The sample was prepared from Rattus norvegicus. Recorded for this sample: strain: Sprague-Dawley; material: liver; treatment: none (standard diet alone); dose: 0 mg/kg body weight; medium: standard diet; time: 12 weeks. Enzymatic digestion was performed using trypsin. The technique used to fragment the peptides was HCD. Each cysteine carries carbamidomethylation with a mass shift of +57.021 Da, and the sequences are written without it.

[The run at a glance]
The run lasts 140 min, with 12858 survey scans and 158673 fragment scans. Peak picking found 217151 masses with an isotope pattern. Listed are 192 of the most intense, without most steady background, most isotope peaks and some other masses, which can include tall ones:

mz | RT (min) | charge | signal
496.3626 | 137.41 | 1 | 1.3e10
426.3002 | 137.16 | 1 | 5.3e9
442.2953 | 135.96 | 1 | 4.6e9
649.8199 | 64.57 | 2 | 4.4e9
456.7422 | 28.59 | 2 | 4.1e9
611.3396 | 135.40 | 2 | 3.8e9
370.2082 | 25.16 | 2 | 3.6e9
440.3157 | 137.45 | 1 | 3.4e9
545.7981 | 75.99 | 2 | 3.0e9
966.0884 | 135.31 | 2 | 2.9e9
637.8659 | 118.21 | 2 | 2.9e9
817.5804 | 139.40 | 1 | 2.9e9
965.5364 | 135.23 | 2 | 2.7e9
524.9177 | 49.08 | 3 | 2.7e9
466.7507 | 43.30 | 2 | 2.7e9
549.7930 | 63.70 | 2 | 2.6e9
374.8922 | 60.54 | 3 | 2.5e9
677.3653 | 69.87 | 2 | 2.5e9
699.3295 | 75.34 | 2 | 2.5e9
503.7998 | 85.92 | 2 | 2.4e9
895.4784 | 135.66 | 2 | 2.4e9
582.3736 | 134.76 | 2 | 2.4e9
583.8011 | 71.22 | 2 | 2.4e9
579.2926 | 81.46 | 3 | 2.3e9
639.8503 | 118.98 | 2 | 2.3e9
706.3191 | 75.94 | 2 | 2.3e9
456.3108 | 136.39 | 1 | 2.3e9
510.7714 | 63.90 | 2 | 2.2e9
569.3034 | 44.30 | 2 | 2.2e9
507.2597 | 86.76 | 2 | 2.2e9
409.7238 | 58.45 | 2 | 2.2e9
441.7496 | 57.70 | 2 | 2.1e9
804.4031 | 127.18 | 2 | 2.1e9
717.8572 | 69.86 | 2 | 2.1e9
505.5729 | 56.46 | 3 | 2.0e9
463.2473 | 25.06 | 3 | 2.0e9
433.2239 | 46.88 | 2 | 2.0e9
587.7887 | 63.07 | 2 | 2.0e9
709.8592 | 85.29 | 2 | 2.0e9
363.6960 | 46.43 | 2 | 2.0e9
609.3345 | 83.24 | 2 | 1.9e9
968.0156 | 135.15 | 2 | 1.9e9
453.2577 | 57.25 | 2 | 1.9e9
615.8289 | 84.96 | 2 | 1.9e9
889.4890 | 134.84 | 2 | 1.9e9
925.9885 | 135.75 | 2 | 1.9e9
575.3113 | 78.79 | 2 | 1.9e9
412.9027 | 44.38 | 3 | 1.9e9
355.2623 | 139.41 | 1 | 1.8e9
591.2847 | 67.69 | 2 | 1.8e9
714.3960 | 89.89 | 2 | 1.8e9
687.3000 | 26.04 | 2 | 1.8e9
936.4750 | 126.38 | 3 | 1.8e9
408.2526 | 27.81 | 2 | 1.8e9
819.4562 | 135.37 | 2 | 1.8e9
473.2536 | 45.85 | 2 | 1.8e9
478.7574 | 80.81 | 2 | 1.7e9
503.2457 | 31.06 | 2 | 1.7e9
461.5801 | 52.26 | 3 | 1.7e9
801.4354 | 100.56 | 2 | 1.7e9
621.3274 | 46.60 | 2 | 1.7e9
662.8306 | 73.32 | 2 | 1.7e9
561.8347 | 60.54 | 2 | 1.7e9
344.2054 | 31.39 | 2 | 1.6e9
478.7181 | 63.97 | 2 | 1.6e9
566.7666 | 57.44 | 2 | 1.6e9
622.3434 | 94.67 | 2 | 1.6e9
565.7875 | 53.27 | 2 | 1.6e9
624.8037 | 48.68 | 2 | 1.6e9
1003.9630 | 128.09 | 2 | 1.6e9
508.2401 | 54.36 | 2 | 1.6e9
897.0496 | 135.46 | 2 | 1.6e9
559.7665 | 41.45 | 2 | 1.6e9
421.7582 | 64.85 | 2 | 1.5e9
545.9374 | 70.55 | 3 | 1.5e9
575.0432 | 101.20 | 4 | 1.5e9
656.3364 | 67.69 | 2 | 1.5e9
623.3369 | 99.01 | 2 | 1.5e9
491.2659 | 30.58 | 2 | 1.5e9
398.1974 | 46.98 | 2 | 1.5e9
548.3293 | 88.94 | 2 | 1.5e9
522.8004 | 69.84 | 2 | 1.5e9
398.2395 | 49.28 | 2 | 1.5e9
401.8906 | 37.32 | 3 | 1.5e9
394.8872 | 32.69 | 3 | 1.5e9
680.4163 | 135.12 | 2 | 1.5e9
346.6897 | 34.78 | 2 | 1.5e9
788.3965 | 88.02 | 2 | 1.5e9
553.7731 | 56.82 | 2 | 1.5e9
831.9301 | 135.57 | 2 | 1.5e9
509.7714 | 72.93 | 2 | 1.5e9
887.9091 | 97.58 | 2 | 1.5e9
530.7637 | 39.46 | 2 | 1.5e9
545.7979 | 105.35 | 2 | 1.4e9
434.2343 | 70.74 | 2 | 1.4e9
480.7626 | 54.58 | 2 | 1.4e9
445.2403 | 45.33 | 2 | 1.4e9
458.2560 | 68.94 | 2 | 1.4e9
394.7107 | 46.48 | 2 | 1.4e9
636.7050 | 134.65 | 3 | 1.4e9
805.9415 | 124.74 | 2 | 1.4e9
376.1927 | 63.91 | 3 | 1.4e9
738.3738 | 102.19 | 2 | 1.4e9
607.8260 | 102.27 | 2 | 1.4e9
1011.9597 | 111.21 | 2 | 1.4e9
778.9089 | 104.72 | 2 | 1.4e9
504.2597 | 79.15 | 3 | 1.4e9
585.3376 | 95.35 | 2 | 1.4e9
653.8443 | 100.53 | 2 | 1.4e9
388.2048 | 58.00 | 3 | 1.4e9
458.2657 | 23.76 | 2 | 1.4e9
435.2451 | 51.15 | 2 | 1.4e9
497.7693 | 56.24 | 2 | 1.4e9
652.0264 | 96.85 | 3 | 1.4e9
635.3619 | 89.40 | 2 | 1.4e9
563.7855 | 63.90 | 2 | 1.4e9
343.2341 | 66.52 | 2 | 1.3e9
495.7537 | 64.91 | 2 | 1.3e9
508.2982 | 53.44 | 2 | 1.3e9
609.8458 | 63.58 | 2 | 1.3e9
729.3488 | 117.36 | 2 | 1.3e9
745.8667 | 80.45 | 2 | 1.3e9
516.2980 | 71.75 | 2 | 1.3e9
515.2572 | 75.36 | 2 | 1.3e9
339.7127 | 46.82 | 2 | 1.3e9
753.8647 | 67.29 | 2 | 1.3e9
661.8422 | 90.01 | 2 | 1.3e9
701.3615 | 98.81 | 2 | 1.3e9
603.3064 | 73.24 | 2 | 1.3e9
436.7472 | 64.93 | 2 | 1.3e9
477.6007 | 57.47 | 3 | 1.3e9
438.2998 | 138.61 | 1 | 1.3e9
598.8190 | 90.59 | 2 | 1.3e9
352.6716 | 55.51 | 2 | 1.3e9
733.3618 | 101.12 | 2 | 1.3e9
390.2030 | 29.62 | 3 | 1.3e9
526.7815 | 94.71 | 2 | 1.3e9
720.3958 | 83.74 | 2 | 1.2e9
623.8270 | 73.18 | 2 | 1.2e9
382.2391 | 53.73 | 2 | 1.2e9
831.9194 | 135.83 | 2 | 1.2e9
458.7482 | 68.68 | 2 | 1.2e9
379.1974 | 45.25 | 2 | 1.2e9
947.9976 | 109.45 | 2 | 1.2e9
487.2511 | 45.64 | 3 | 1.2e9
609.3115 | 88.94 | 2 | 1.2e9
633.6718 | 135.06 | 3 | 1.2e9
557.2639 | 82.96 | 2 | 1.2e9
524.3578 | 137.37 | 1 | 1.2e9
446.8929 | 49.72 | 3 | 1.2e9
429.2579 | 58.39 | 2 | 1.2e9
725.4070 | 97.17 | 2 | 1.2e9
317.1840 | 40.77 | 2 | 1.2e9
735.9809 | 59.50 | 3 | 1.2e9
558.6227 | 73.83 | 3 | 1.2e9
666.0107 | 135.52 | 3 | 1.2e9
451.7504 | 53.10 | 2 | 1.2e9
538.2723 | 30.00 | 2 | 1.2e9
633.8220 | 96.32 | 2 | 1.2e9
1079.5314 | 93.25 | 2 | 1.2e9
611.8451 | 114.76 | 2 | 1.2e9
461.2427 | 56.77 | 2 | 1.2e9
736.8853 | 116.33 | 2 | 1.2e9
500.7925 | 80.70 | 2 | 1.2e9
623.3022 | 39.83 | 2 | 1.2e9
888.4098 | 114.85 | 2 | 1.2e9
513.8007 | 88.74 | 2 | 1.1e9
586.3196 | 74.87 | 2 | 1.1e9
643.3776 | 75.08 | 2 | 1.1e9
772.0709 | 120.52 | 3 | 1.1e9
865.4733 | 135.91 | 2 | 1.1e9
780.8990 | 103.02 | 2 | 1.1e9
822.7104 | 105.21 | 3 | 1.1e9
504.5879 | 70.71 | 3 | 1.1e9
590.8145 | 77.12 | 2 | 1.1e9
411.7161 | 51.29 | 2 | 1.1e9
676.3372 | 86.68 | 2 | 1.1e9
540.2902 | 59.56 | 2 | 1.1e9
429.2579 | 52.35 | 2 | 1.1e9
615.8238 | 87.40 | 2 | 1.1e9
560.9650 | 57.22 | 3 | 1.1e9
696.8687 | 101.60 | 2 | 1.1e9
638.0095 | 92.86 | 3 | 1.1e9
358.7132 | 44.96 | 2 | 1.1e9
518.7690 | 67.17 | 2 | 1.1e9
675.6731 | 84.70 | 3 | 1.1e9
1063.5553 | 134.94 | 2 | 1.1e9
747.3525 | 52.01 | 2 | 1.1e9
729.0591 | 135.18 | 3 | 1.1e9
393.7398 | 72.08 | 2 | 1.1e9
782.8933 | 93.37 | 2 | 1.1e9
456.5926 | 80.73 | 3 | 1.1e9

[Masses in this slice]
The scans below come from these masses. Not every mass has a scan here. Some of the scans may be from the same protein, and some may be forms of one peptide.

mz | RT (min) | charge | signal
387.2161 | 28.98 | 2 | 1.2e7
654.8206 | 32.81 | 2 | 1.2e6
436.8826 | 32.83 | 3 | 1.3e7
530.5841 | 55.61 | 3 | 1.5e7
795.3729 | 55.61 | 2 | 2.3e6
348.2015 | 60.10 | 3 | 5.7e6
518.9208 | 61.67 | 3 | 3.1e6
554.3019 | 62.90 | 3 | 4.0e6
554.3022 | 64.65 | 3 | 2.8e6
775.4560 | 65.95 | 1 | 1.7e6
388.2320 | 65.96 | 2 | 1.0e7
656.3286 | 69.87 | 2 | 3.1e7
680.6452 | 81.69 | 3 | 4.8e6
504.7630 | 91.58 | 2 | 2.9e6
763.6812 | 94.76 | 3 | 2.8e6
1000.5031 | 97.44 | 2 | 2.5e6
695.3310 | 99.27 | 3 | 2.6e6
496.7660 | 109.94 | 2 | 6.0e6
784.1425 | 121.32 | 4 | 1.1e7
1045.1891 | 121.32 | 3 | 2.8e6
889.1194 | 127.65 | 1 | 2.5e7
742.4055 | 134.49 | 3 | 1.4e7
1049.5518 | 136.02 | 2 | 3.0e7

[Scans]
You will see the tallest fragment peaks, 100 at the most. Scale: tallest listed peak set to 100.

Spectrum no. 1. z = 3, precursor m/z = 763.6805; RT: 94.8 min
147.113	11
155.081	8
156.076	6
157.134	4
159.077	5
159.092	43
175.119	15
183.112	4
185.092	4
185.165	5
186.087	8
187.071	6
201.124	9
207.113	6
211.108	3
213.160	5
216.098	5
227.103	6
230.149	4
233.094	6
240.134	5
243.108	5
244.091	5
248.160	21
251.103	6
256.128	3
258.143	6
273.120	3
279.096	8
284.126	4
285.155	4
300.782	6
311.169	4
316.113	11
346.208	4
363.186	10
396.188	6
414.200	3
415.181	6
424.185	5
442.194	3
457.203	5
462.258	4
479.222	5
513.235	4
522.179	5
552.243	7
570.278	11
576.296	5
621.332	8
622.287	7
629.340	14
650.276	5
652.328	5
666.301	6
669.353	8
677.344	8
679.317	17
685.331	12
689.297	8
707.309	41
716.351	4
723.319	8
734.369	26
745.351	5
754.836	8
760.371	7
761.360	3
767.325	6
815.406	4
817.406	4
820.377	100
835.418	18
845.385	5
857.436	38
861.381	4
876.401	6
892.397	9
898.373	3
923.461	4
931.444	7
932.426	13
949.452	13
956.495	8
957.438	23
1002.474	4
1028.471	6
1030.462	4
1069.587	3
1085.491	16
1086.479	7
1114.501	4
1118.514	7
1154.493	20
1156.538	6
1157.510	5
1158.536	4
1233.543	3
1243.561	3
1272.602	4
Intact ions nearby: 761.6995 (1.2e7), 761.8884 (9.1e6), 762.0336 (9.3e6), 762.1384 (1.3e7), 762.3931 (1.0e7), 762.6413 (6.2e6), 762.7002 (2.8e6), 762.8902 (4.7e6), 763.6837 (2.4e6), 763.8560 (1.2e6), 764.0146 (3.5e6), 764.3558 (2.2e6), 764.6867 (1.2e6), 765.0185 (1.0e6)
Match: YDNEKIEFDWNTGTNVDTK
How sure: 99%
Source protein: Apolipoprotein B-100 (Apob, Q7TMA5)
Labelled peaks:
  147.113 y1
  159.077 int(TG)
  159.092 immonium W
  216.098 int(NT)
  230.149 y2-H2O
  240.134 int(EK-H2O)
  244.091 int(NE)
  248.160 y2
  251.103 a2
  258.143 int(EK)
  273.120 int(NTG)
  279.096 b2
  363.186 y3
  462.258 y4
  522.179 b4
  576.296 y5
  650.276 b5
  677.344 y6
  716.351 y7-H2O
  734.369 y7
  745.351 b6-H2O
  754.836 y13-H2O++
  817.406 y8-H2O
  820.377 y14++
  835.418 y8
  892.397 b7
  931.444 y9-H2O
  932.426 y9-NH3
  949.452 y9
  1118.514 y10-NH3
  1154.493 b9
  1233.543 y11-NH3

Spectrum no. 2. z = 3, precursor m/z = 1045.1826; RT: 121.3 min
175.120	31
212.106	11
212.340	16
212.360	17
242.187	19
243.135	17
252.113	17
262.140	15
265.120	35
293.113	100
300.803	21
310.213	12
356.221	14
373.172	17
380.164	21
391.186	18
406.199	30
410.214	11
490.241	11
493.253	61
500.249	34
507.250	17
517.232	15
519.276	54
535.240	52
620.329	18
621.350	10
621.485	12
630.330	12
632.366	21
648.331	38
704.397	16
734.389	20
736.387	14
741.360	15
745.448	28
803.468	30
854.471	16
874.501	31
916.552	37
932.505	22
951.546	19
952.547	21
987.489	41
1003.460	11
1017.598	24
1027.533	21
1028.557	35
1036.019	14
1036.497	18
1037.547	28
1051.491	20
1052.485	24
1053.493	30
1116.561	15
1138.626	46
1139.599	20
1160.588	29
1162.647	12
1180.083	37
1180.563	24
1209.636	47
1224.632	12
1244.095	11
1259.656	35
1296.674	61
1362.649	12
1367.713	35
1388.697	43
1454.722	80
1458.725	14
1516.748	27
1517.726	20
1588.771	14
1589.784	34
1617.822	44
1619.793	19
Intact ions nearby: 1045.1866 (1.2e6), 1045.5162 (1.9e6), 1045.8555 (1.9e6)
Match: YELELKPTGEVEQYSASATYELLKEDK
How sure: 99%
Source protein: Apolipoprotein B-100 (Apob, Q7TMA5)
Labelled peaks:
  242.187 int(LK)
  243.135 int(EL)
  262.140 y2
  265.120 a2
  293.113 b2
  356.221 int(LEL)
  373.172 y3-H2O
  391.186 y3
  406.199 b3
  507.250 a4
  517.232 b4-H2O
  519.276 y4
  535.240 b4
  620.329 a5
  630.330 b11++
  632.366 y5
  648.331 b5
  745.448 y6
  874.501 y7
  987.489 y17++
  1037.547 y8
  1160.588 b10
  1209.636 y10
  1259.656 b11
  1296.674 y11
  1367.713 y12
  1388.697 b12
  1454.722 y13
  1516.748 b13
  1617.822 y14

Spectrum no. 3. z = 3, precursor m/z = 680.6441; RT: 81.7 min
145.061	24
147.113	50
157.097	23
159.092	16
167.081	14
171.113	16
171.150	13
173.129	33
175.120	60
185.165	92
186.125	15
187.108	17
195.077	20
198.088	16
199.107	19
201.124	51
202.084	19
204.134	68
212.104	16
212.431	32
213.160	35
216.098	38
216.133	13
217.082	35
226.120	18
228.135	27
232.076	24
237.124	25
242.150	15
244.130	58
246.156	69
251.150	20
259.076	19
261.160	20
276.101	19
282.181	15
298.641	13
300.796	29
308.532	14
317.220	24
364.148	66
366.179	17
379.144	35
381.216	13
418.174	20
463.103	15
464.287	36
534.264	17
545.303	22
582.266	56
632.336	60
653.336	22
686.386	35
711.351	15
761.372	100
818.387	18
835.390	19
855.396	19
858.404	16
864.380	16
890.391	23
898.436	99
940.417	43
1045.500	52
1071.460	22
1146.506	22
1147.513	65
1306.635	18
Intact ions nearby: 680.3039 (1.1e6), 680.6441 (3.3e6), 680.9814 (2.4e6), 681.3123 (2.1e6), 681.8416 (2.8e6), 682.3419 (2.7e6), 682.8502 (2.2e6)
Match: SGVQM[Oxidation]NTNFFHESGLEAR
How sure: 99%
Source protein: Apolipoprotein B-100 (Apob, Q7TMA5)
Labelled peaks:
  145.061 b2
  175.120 y1
  216.133 a3
  226.120 b3-H2O
  244.130 b3
  246.156 y2
  545.303 y5
  632.336 y6
  761.372 y7
  890.391 y15-NH3++
  898.436 y8
  1045.500 y9
  1306.635 y11

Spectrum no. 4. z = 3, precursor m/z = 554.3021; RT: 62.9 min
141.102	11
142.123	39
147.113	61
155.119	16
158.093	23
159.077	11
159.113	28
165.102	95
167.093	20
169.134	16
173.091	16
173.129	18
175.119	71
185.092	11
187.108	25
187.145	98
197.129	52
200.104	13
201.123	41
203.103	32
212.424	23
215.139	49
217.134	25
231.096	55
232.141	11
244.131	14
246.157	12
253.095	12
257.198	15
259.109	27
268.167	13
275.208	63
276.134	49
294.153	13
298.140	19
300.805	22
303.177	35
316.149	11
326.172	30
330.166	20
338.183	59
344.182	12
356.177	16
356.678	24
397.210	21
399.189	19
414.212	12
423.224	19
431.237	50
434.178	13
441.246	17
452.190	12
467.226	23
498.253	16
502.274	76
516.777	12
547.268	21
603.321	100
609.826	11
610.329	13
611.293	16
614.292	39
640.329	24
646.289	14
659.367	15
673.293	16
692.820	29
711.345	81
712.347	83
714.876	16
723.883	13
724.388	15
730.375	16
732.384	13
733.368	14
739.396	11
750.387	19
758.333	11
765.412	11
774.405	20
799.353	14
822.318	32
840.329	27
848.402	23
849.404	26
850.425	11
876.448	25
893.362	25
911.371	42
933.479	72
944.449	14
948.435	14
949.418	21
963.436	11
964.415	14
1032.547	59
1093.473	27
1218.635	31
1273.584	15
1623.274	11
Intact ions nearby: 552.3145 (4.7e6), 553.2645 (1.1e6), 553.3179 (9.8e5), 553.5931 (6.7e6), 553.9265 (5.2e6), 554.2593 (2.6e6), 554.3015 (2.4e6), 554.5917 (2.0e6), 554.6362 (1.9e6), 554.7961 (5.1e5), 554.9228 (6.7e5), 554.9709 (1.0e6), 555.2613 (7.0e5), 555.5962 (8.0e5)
Match: ITEVSVVGHVSYDKK
How sure: 99%
Source protein: Apolipoprotein B-100 (Apob, Q7TMA5)
Labelled peaks:
  147.113 y1
  187.108 y3-NH3++
  187.145 a2
  197.129 b2-H2O
  215.139 b2
  257.198 y2-H2O
  275.208 y2
  298.140 int(EVS-H2O)
  316.149 int(EVS)
  326.172 b3-H2O
  330.166 int(TEV)
  344.182 b3
  516.777 y9++
  609.826 y11++
  610.329 y11++ isotope
  640.329 y5
  659.367 y12++
  714.876 y13-H2O++
  723.883 y13++
  724.388 y13++ isotope
  739.396 y6
  774.405 y14++
  933.479 y8
  1032.547 y9

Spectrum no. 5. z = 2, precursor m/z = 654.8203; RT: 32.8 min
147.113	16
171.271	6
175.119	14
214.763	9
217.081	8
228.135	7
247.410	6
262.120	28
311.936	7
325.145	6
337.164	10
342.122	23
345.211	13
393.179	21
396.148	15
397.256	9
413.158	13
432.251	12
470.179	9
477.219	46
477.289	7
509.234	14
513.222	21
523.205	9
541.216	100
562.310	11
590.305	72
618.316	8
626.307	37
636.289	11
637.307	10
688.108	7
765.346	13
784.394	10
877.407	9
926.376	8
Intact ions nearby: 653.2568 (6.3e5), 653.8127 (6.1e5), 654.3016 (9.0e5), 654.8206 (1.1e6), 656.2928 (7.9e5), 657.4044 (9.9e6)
Match: SEVHTHWSPTK
How sure: 90%
Source protein: Apolipoprotein B-100 (Apob, Q7TMA5)
Labelled peaks:
  147.113 y1
  217.081 b2
  345.211 y3
  432.251 y4
  618.316 y5
  877.407 b7

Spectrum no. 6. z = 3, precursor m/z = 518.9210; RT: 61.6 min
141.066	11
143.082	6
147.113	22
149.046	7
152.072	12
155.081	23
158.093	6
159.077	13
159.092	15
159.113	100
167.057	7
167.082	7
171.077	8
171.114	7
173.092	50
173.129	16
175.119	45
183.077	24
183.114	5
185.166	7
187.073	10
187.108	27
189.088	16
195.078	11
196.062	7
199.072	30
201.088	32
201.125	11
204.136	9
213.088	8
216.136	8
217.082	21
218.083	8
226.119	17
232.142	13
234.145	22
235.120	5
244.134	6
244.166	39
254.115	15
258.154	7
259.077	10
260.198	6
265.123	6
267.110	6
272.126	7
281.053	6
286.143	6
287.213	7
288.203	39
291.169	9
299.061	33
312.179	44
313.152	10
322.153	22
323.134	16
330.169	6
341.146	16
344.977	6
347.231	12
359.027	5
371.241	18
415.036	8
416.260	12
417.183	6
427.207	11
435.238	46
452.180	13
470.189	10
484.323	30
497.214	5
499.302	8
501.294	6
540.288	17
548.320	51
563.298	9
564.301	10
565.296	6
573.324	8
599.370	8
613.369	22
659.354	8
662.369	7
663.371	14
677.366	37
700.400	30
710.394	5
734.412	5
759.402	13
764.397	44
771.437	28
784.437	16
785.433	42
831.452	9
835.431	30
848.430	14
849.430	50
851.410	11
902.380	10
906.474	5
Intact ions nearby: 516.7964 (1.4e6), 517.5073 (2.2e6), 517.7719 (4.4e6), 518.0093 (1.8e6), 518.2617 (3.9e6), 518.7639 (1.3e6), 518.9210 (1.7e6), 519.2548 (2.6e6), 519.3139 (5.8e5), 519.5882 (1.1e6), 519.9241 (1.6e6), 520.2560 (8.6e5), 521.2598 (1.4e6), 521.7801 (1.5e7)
Match: MVHEYANGLLDHR
How sure: 90%
Source protein: Apolipoprotein B-100 (Apob, Q7TMA5)
Labelled peaks:
  158.093 y1-NH3
  175.119 y1
  312.179 y2
  427.207 y3
  497.214 b4
  540.288 y4
  710.394 y6
  902.380 b8

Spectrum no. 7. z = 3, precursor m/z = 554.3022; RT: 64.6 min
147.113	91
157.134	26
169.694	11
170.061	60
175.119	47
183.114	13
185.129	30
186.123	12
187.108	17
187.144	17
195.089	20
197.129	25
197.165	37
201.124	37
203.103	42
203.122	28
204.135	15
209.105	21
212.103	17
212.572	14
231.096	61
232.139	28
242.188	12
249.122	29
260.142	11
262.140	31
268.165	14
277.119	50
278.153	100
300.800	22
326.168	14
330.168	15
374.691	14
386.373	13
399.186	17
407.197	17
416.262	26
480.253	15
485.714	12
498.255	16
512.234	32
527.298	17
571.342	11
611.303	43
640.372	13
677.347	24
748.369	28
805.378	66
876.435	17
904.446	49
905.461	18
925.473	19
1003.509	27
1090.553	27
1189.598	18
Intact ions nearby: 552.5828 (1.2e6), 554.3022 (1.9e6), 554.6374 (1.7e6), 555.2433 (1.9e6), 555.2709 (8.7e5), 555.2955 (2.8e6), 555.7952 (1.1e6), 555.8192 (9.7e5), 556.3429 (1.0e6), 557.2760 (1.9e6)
Match: KITEVSVVGHVSYDK
How sure: 99%
Source protein: Apolipoprotein B-100 (Apob, Q7TMA5)
Labelled peaks:
  147.113 y1
  242.188 b2
  262.140 y2
  330.168 int(TEV)
  374.691 y6++
  407.197 y3-H2O
  512.234 y4
  571.342 b5
  611.303 y5
  640.372 b6-H2O
  748.369 y6
  805.378 y7
  904.446 y8
  1003.509 y9
  1090.553 y10
  1189.598 y11

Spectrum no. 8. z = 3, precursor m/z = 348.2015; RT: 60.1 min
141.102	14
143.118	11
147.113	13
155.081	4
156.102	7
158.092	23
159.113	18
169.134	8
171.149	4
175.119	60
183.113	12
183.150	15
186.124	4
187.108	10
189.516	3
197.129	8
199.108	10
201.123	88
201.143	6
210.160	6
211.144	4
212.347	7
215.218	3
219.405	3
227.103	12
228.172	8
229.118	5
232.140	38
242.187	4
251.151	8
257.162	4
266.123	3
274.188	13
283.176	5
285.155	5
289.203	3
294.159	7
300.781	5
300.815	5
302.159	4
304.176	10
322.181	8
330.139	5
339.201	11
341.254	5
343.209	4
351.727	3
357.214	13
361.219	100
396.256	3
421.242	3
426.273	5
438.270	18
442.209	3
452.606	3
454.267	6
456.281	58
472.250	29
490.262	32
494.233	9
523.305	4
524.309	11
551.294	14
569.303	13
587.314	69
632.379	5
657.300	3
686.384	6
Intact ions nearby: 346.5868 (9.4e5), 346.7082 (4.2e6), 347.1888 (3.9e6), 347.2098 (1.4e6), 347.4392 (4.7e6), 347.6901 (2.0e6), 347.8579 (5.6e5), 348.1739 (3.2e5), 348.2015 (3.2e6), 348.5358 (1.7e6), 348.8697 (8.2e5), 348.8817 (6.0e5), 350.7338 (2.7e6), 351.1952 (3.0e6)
Match: DLKVPESVR
How sure: 99%
Source protein: Apolipoprotein B-100 (Apob, Q7TMA5)
Labelled peaks:
  158.092 y1-NH3
  159.113 int(SV-CO)
  169.134 int(VP-CO)
  175.119 y1
  187.108 int(SV)
  197.129 int(VP)
  199.108 int(PE-CO)
  201.123 a2
  227.103 int(PE)
  228.172 int(KV)
  229.118 b2
  242.187 int(LK)
  257.162 y2-NH3
  274.188 y2
  285.155 y5-H2O++
  294.159 y5++
  339.201 b3-H2O
  341.254 int(LKV)
  343.209 y3-H2O
  357.214 b3
  361.219 y3
  438.270 b4-H2O
  454.267 int(KVPE)
  456.281 b4
  472.250 y4-H2O
  490.262 y4
  569.303 y5-H2O
  587.314 y5
  686.384 y6

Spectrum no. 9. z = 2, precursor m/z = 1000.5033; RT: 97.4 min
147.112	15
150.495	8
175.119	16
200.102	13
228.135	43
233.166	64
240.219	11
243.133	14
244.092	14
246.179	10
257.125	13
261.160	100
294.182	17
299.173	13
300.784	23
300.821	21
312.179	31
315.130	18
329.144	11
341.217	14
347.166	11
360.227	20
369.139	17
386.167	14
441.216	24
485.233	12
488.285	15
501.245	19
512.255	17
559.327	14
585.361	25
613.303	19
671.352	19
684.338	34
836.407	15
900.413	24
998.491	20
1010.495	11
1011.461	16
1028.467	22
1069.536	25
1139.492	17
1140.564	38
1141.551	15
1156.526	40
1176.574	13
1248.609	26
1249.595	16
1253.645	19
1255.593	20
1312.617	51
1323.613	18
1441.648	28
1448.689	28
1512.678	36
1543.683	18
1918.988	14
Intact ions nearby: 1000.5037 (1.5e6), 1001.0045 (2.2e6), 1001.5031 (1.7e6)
Match: FLVQAEGVQQSEATAM[Oxidation]FK
How sure: 90%
Source protein: Apolipoprotein B-100 (Apob, Q7TMA5)
Labelled peaks:
  147.112 y1
  200.102 int(QA)
  228.135 int(VQ)
  233.166 a2
  257.125 int(QQ)
  261.160 b2
  294.182 y2
  299.173 int(VQA)
  329.144 int(QAE)
  341.217 int(LVQ)
  360.227 b3
  386.167 int(QAEG)
  441.216 y3
  488.285 b4
  512.255 y4
  559.327 b5
  613.303 y5
  684.338 y6
  900.413 y8
  1028.467 y9
  1139.492 y10-NH3
  1156.526 y10
  1255.593 y11
  1312.617 y12
  1441.648 y13
  1448.689 y14-CH4SO
  1512.678 y14

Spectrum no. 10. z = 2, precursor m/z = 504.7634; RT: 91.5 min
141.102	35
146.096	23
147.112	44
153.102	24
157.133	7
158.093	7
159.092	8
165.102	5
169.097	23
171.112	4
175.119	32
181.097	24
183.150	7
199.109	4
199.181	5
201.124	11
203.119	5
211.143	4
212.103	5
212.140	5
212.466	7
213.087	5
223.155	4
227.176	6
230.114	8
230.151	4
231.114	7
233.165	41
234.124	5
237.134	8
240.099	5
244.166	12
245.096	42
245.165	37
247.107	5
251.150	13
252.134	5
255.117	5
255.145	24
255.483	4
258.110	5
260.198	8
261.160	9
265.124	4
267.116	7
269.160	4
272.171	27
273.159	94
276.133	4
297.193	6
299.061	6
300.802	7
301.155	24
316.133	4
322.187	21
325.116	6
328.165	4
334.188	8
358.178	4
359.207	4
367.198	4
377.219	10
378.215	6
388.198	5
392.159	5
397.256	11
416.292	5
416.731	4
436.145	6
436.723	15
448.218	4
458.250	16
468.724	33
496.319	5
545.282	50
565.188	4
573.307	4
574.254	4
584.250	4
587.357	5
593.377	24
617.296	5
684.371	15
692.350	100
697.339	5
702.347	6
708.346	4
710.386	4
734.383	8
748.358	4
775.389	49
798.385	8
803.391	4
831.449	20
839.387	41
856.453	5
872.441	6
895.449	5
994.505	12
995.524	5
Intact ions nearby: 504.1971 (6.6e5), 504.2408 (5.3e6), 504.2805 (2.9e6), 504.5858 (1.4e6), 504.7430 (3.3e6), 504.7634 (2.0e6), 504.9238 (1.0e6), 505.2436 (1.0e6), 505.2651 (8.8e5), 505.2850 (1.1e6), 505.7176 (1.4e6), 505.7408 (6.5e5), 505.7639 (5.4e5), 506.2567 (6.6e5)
Match: LPTIM[Oxidation]DFR
How sure: 90%
Source protein: Apolipoprotein B-100 (Apob, Q7TMA5)
Labelled peaks:
  158.093 y1-NH3
  175.119 y1
  183.150 a2
  211.143 b2
  322.187 y2
  448.218 y7++
  584.250 y4
  697.339 y5
  734.383 y6-CH4SO
  798.385 y6
  895.449 y7
Looks chimeric with: APM[Oxidation]FSWPR (2+, m/z 504.24): b2 169.097, y2 272.171, b3 316.133, y3 458.250, y4 545.282, y5 692.350, y6 839.387

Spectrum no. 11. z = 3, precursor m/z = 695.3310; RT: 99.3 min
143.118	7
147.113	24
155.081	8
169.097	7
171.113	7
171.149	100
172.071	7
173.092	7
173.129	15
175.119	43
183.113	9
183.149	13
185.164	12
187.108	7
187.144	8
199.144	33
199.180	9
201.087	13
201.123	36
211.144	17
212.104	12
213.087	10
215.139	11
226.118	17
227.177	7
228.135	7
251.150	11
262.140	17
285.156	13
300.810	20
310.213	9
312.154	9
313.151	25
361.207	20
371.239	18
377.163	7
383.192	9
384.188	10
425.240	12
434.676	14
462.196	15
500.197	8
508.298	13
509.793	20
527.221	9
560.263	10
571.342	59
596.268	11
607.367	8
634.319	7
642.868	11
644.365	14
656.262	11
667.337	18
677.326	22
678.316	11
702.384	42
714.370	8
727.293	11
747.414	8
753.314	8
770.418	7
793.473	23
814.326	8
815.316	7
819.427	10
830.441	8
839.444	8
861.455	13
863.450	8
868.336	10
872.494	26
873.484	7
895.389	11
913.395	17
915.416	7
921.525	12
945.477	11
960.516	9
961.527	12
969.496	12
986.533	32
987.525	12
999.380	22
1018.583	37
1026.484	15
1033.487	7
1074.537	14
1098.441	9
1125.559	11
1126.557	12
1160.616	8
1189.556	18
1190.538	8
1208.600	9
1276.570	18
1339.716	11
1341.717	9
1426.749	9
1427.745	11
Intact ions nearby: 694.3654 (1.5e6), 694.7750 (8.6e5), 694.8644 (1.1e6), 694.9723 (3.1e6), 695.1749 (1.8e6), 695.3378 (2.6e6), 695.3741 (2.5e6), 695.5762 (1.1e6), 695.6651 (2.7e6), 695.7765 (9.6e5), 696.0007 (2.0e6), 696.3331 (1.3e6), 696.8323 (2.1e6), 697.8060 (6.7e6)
Match: DDKHEQDMVNGIMPIVDK
How sure: 99%
Source protein: Apolipoprotein B-100 (Apob, Q7TMA5)
Labelled peaks:
  147.113 y1
  262.140 y2
  285.156 int(NGI)
  310.213 int(PIV)
  361.207 y3
  377.163 b6++
  425.240 int(PIVD)
  434.676 b7++
  500.197 b8++
  571.342 y5
  702.384 y6
  753.314 b6
  868.336 b7
  872.494 y8
  969.496 y9-NH3
  986.533 y9
  999.380 b8
  1098.441 b9

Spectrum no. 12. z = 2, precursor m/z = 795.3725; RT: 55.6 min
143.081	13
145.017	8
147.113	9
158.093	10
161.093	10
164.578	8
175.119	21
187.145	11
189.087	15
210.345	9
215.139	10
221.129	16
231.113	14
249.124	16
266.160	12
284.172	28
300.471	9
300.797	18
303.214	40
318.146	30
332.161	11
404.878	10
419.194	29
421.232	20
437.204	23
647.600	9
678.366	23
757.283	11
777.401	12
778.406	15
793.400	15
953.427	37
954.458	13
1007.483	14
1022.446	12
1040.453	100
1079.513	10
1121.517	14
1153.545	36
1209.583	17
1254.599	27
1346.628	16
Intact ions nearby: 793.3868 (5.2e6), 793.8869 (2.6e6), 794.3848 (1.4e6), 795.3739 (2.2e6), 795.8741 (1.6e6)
Match: STFTLSCDGSLHHK
How sure: 99%
Source protein: Apolipoprotein B-100 (Apob, Q7TMA5)
Labelled peaks:
  147.113 y1
  161.093 a2
  187.145 int(TL-CO)
  189.087 b2
  215.139 int(TL)
  221.129 int(TF-CO)
  231.113 int(TF-H2O)
  249.124 int(TF)
  266.160 y2-H2O
  284.172 y2
  318.146 b3-H2O
  419.194 b4-H2O
  421.232 y3
  437.204 b4
  678.366 y6
  793.400 y7
  953.427 y8
  1022.446 y9-H2O
  1040.453 y9
  1153.545 y10
  1254.599 y11

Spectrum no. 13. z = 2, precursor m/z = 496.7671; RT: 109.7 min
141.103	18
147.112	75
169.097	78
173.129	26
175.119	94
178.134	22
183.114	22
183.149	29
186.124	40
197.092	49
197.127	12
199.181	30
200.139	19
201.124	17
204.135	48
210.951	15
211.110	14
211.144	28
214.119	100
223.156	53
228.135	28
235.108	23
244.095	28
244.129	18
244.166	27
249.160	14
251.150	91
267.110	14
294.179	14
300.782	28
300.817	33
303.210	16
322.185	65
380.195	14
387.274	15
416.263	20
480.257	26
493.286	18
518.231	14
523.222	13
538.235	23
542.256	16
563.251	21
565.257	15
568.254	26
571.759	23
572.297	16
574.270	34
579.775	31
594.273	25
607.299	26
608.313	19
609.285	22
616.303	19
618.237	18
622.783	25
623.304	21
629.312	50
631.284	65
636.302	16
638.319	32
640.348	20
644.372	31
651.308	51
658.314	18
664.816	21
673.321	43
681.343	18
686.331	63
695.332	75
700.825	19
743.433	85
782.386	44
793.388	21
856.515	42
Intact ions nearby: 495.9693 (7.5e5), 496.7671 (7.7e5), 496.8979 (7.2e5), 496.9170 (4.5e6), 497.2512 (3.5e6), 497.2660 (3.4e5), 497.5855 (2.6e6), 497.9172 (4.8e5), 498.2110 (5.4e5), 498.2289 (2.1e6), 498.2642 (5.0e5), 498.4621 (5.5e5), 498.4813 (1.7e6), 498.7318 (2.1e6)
Compared with scan 10, this peptide measures about 15.99 Da lighter. Shared peaks include scan 10's b2, y1 and y2. Moved by the same mass: scan 10's y4 to 568.254, y5 to 681.343, y6 to 782.386.
Match: LPTIMDFR
How sure: 90%
Source protein: Apolipoprotein B-100 (Apob, Q7TMA5)
Labelled peaks:
  175.119 y1
  183.149 a2
  211.144 b2
  294.179 b3-H2O
  322.185 y2
  568.254 y4
  681.343 y5
  782.386 y6
Looks chimeric with: IHELFPLLNM[Oxidation]DK (3+, m/z 495.93): y1 147.112, b2 251.150, b3 380.195, y4 523.222, y5 636.302, b5 640.348

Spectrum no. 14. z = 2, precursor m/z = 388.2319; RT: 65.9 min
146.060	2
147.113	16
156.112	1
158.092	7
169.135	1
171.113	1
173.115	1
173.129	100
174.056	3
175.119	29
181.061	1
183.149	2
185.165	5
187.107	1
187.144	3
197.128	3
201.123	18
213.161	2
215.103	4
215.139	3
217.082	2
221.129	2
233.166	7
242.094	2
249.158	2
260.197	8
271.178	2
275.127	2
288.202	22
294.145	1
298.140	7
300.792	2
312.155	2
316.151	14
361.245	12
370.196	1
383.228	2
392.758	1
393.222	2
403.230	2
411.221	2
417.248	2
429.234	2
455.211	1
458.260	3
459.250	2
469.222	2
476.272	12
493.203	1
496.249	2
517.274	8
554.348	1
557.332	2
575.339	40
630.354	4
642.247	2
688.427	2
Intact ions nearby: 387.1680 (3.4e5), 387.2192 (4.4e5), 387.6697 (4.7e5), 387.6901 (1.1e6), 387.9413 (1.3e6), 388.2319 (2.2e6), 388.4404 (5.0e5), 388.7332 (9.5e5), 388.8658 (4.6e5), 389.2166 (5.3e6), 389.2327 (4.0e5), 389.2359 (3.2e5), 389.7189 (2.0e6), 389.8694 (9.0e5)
Match: SLVDTLK
How sure: 98%
Source protein: Apolipoprotein B-100 (Apob, Q7TMA5)
Labelled peaks:
  147.113 y1
  173.129 a2
  185.165 int(LV-CO)
  187.107 int(VD-CO)
  187.144 int(TL-CO)
  197.128 int(TL-H2O)
  201.123 b2
  213.161 int(LV)
  215.103 int(VD)
  215.139 int(TL)
  217.082 int(DT)
  260.197 y2
  298.140 int(VDT-H2O)
  316.151 int(VDT)
  361.245 y3
  429.234 int(LVDT)
  458.260 y4-H2O
  459.250 y4-NH3
  476.272 y4
  557.332 y5-H2O
  575.339 y5
  688.427 y6

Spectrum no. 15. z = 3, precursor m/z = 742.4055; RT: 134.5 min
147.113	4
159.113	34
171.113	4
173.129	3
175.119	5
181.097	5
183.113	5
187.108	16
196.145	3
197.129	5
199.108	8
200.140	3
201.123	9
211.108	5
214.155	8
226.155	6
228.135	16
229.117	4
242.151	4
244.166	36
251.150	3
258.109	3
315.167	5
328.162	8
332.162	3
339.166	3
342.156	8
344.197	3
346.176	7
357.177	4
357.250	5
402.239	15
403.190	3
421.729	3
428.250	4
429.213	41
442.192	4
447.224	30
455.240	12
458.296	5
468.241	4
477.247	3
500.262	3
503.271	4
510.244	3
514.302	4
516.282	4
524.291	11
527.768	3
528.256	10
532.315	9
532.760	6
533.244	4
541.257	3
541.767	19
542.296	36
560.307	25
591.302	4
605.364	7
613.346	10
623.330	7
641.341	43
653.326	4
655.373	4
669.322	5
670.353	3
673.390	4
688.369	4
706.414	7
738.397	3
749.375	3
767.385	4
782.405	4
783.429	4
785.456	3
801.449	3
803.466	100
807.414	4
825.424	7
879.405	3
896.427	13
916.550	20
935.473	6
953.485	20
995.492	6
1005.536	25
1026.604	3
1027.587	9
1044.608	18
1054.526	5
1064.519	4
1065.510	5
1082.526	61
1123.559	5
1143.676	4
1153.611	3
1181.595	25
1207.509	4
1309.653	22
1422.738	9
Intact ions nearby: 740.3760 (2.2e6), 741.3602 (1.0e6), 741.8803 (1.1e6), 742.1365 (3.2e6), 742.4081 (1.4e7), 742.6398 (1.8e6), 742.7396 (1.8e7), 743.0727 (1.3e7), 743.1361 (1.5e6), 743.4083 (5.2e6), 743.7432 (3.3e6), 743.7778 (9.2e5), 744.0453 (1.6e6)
Match: SVGFHLPSQEVQIPTFTIPK
How sure: 99%
Source protein: Apolipoprotein B-100 (Apob, Q7TMA5)
Labelled peaks:
  147.113 y1
  159.113 a2
  171.113 int(PT-CO)
  181.097 int(PT-H2O)
  187.108 b2
  199.108 int(PT)
  200.140 int(VQ-CO)
  201.123 int(EV-CO)
  211.108 int(EV-H2O)
  214.155 int(QI-CO)
  226.155 y2-H2O
  228.135 int(VQ)
  229.117 int(EV)
  242.151 int(QI)
  244.166 y2
  251.150 int(HL)
  258.109 int(QE)
  339.166 int(QEV-H2O)
  342.156 int(GFH)
  346.176 int(PTF)
  357.177 int(QEV)
  357.250 y3
  402.239 y7++
  442.192 int(PSQE)
  447.224 int(PTFT)
  455.240 int(GFHL)
  458.296 y4
  468.241 b9-H2O++
  477.247 b9++
  500.262 a5
  510.244 b5-H2O
  528.256 b5
  532.760 b10-H2O++
  541.767 b10++
  560.307 int(PTFTI)
  591.302 b11++
  605.364 y5
  613.346 a6
  623.330 b6-H2O
  641.341 b6
  669.322 int(PSQEVQ)
  706.414 y6
  738.397 b7
  785.456 y7-H2O
  803.466 y7
  807.414 b8-H2O
  825.424 b8
  916.550 y8
  935.473 b9-H2O
  953.485 b9
  1026.604 y9-H2O
  1027.587 y9-NH3
  1044.608 y9
  1054.526 a10
  1064.519 b10-H2O
  1082.526 b10
  1143.676 y10
  1181.595 b11
  1309.653 b12
  1422.738 b13

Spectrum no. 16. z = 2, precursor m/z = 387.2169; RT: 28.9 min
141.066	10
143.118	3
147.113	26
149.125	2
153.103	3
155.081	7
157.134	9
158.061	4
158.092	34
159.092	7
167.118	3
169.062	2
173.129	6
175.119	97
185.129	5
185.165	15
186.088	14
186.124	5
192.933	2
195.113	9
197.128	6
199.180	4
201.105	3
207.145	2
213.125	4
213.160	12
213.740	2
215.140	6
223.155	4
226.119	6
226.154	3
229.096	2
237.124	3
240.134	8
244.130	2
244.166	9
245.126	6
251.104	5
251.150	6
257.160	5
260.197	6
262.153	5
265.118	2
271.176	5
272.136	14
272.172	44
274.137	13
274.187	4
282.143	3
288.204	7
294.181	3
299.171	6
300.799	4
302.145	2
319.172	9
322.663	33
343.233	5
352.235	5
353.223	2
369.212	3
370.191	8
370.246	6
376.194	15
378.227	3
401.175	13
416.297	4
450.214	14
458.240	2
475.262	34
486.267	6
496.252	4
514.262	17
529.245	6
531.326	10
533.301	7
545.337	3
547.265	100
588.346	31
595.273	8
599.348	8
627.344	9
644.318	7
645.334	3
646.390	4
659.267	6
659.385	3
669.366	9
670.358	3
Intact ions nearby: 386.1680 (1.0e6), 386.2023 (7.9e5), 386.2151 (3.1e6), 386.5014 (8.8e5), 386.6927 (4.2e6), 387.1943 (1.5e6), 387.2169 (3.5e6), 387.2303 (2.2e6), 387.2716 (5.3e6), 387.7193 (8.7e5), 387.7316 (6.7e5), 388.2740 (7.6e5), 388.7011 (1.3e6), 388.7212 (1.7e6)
Match: NALVNSR
How sure: 99%
Source protein: Apolipoprotein B-100 (Apob, Q7TMA5)
Labelled peaks:
  158.092 a2
  169.062 b2-NH3
  175.119 y1
  186.088 b2
  245.126 y2-NH3
  262.153 y2
  271.176 a3
  282.143 b3-NH3
  299.171 b3
  376.194 y3
  458.240 y4-NH3
  475.262 y4
  588.346 y5
  659.385 y6

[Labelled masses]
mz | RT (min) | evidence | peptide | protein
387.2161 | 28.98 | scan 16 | NALVNSR | Apob
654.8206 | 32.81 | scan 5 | SEVHTHWSPTK | Apob
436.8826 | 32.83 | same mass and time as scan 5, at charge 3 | SEVHTHWSPTK | Apob
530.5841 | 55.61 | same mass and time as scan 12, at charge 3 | STFTLSCDGSLHHK | Apob
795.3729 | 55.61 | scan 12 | STFTLSCDGSLHHK | Apob
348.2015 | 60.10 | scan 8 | DLKVPESVR | Apob
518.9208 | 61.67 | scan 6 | MVHEYANGLLDHR | Apob
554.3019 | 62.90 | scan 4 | ITEVSVVGHVSYDKK | Apob
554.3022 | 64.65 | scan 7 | KITEVSVVGHVSYDK | Apob
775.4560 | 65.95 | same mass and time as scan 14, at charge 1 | SLVDTLK | Apob
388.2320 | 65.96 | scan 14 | SLVDTLK | Apob
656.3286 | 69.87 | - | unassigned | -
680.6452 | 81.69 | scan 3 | SGVQM[Oxidation]NTNFFHESGLEAR | Apob
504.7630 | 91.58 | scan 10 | LPTIM[Oxidation]DFR | Apob
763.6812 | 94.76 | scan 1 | YDNEKIEFDWNTGTNVDTK | Apob
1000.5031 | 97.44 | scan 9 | FLVQAEGVQQSEATAM[Oxidation]FK | Apob
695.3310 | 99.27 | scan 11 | DDKHEQDMVNGIMPIVDK | Apob
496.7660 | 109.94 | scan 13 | LPTIMDFR | Apob
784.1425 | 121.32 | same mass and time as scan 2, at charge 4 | YELELKPTGEVEQYSASATYELLKEDK | Apob
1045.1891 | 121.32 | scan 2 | YELELKPTGEVEQYSASATYELLKEDK | Apob
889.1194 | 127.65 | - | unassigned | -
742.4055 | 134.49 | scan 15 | SVGFHLPSQEVQIPTFTIPK | Apob
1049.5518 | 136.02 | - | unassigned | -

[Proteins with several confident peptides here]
- Scans 1, 2, 3, 4, 5, 6, 7, 8, 9, 10, 11, 12, 13, 14, 15 and 16: 15 peptides of Apolipoprotein B-100 (Apob, Q7TMA5). These scans cover residues 605-619, 731-748, 885-902, 989-1040, 1088-1103, 1123-1133, 1157-1175, 1191-1203, 1277-1285, 1293-1312 and 1384-1397 of its 4743 residues.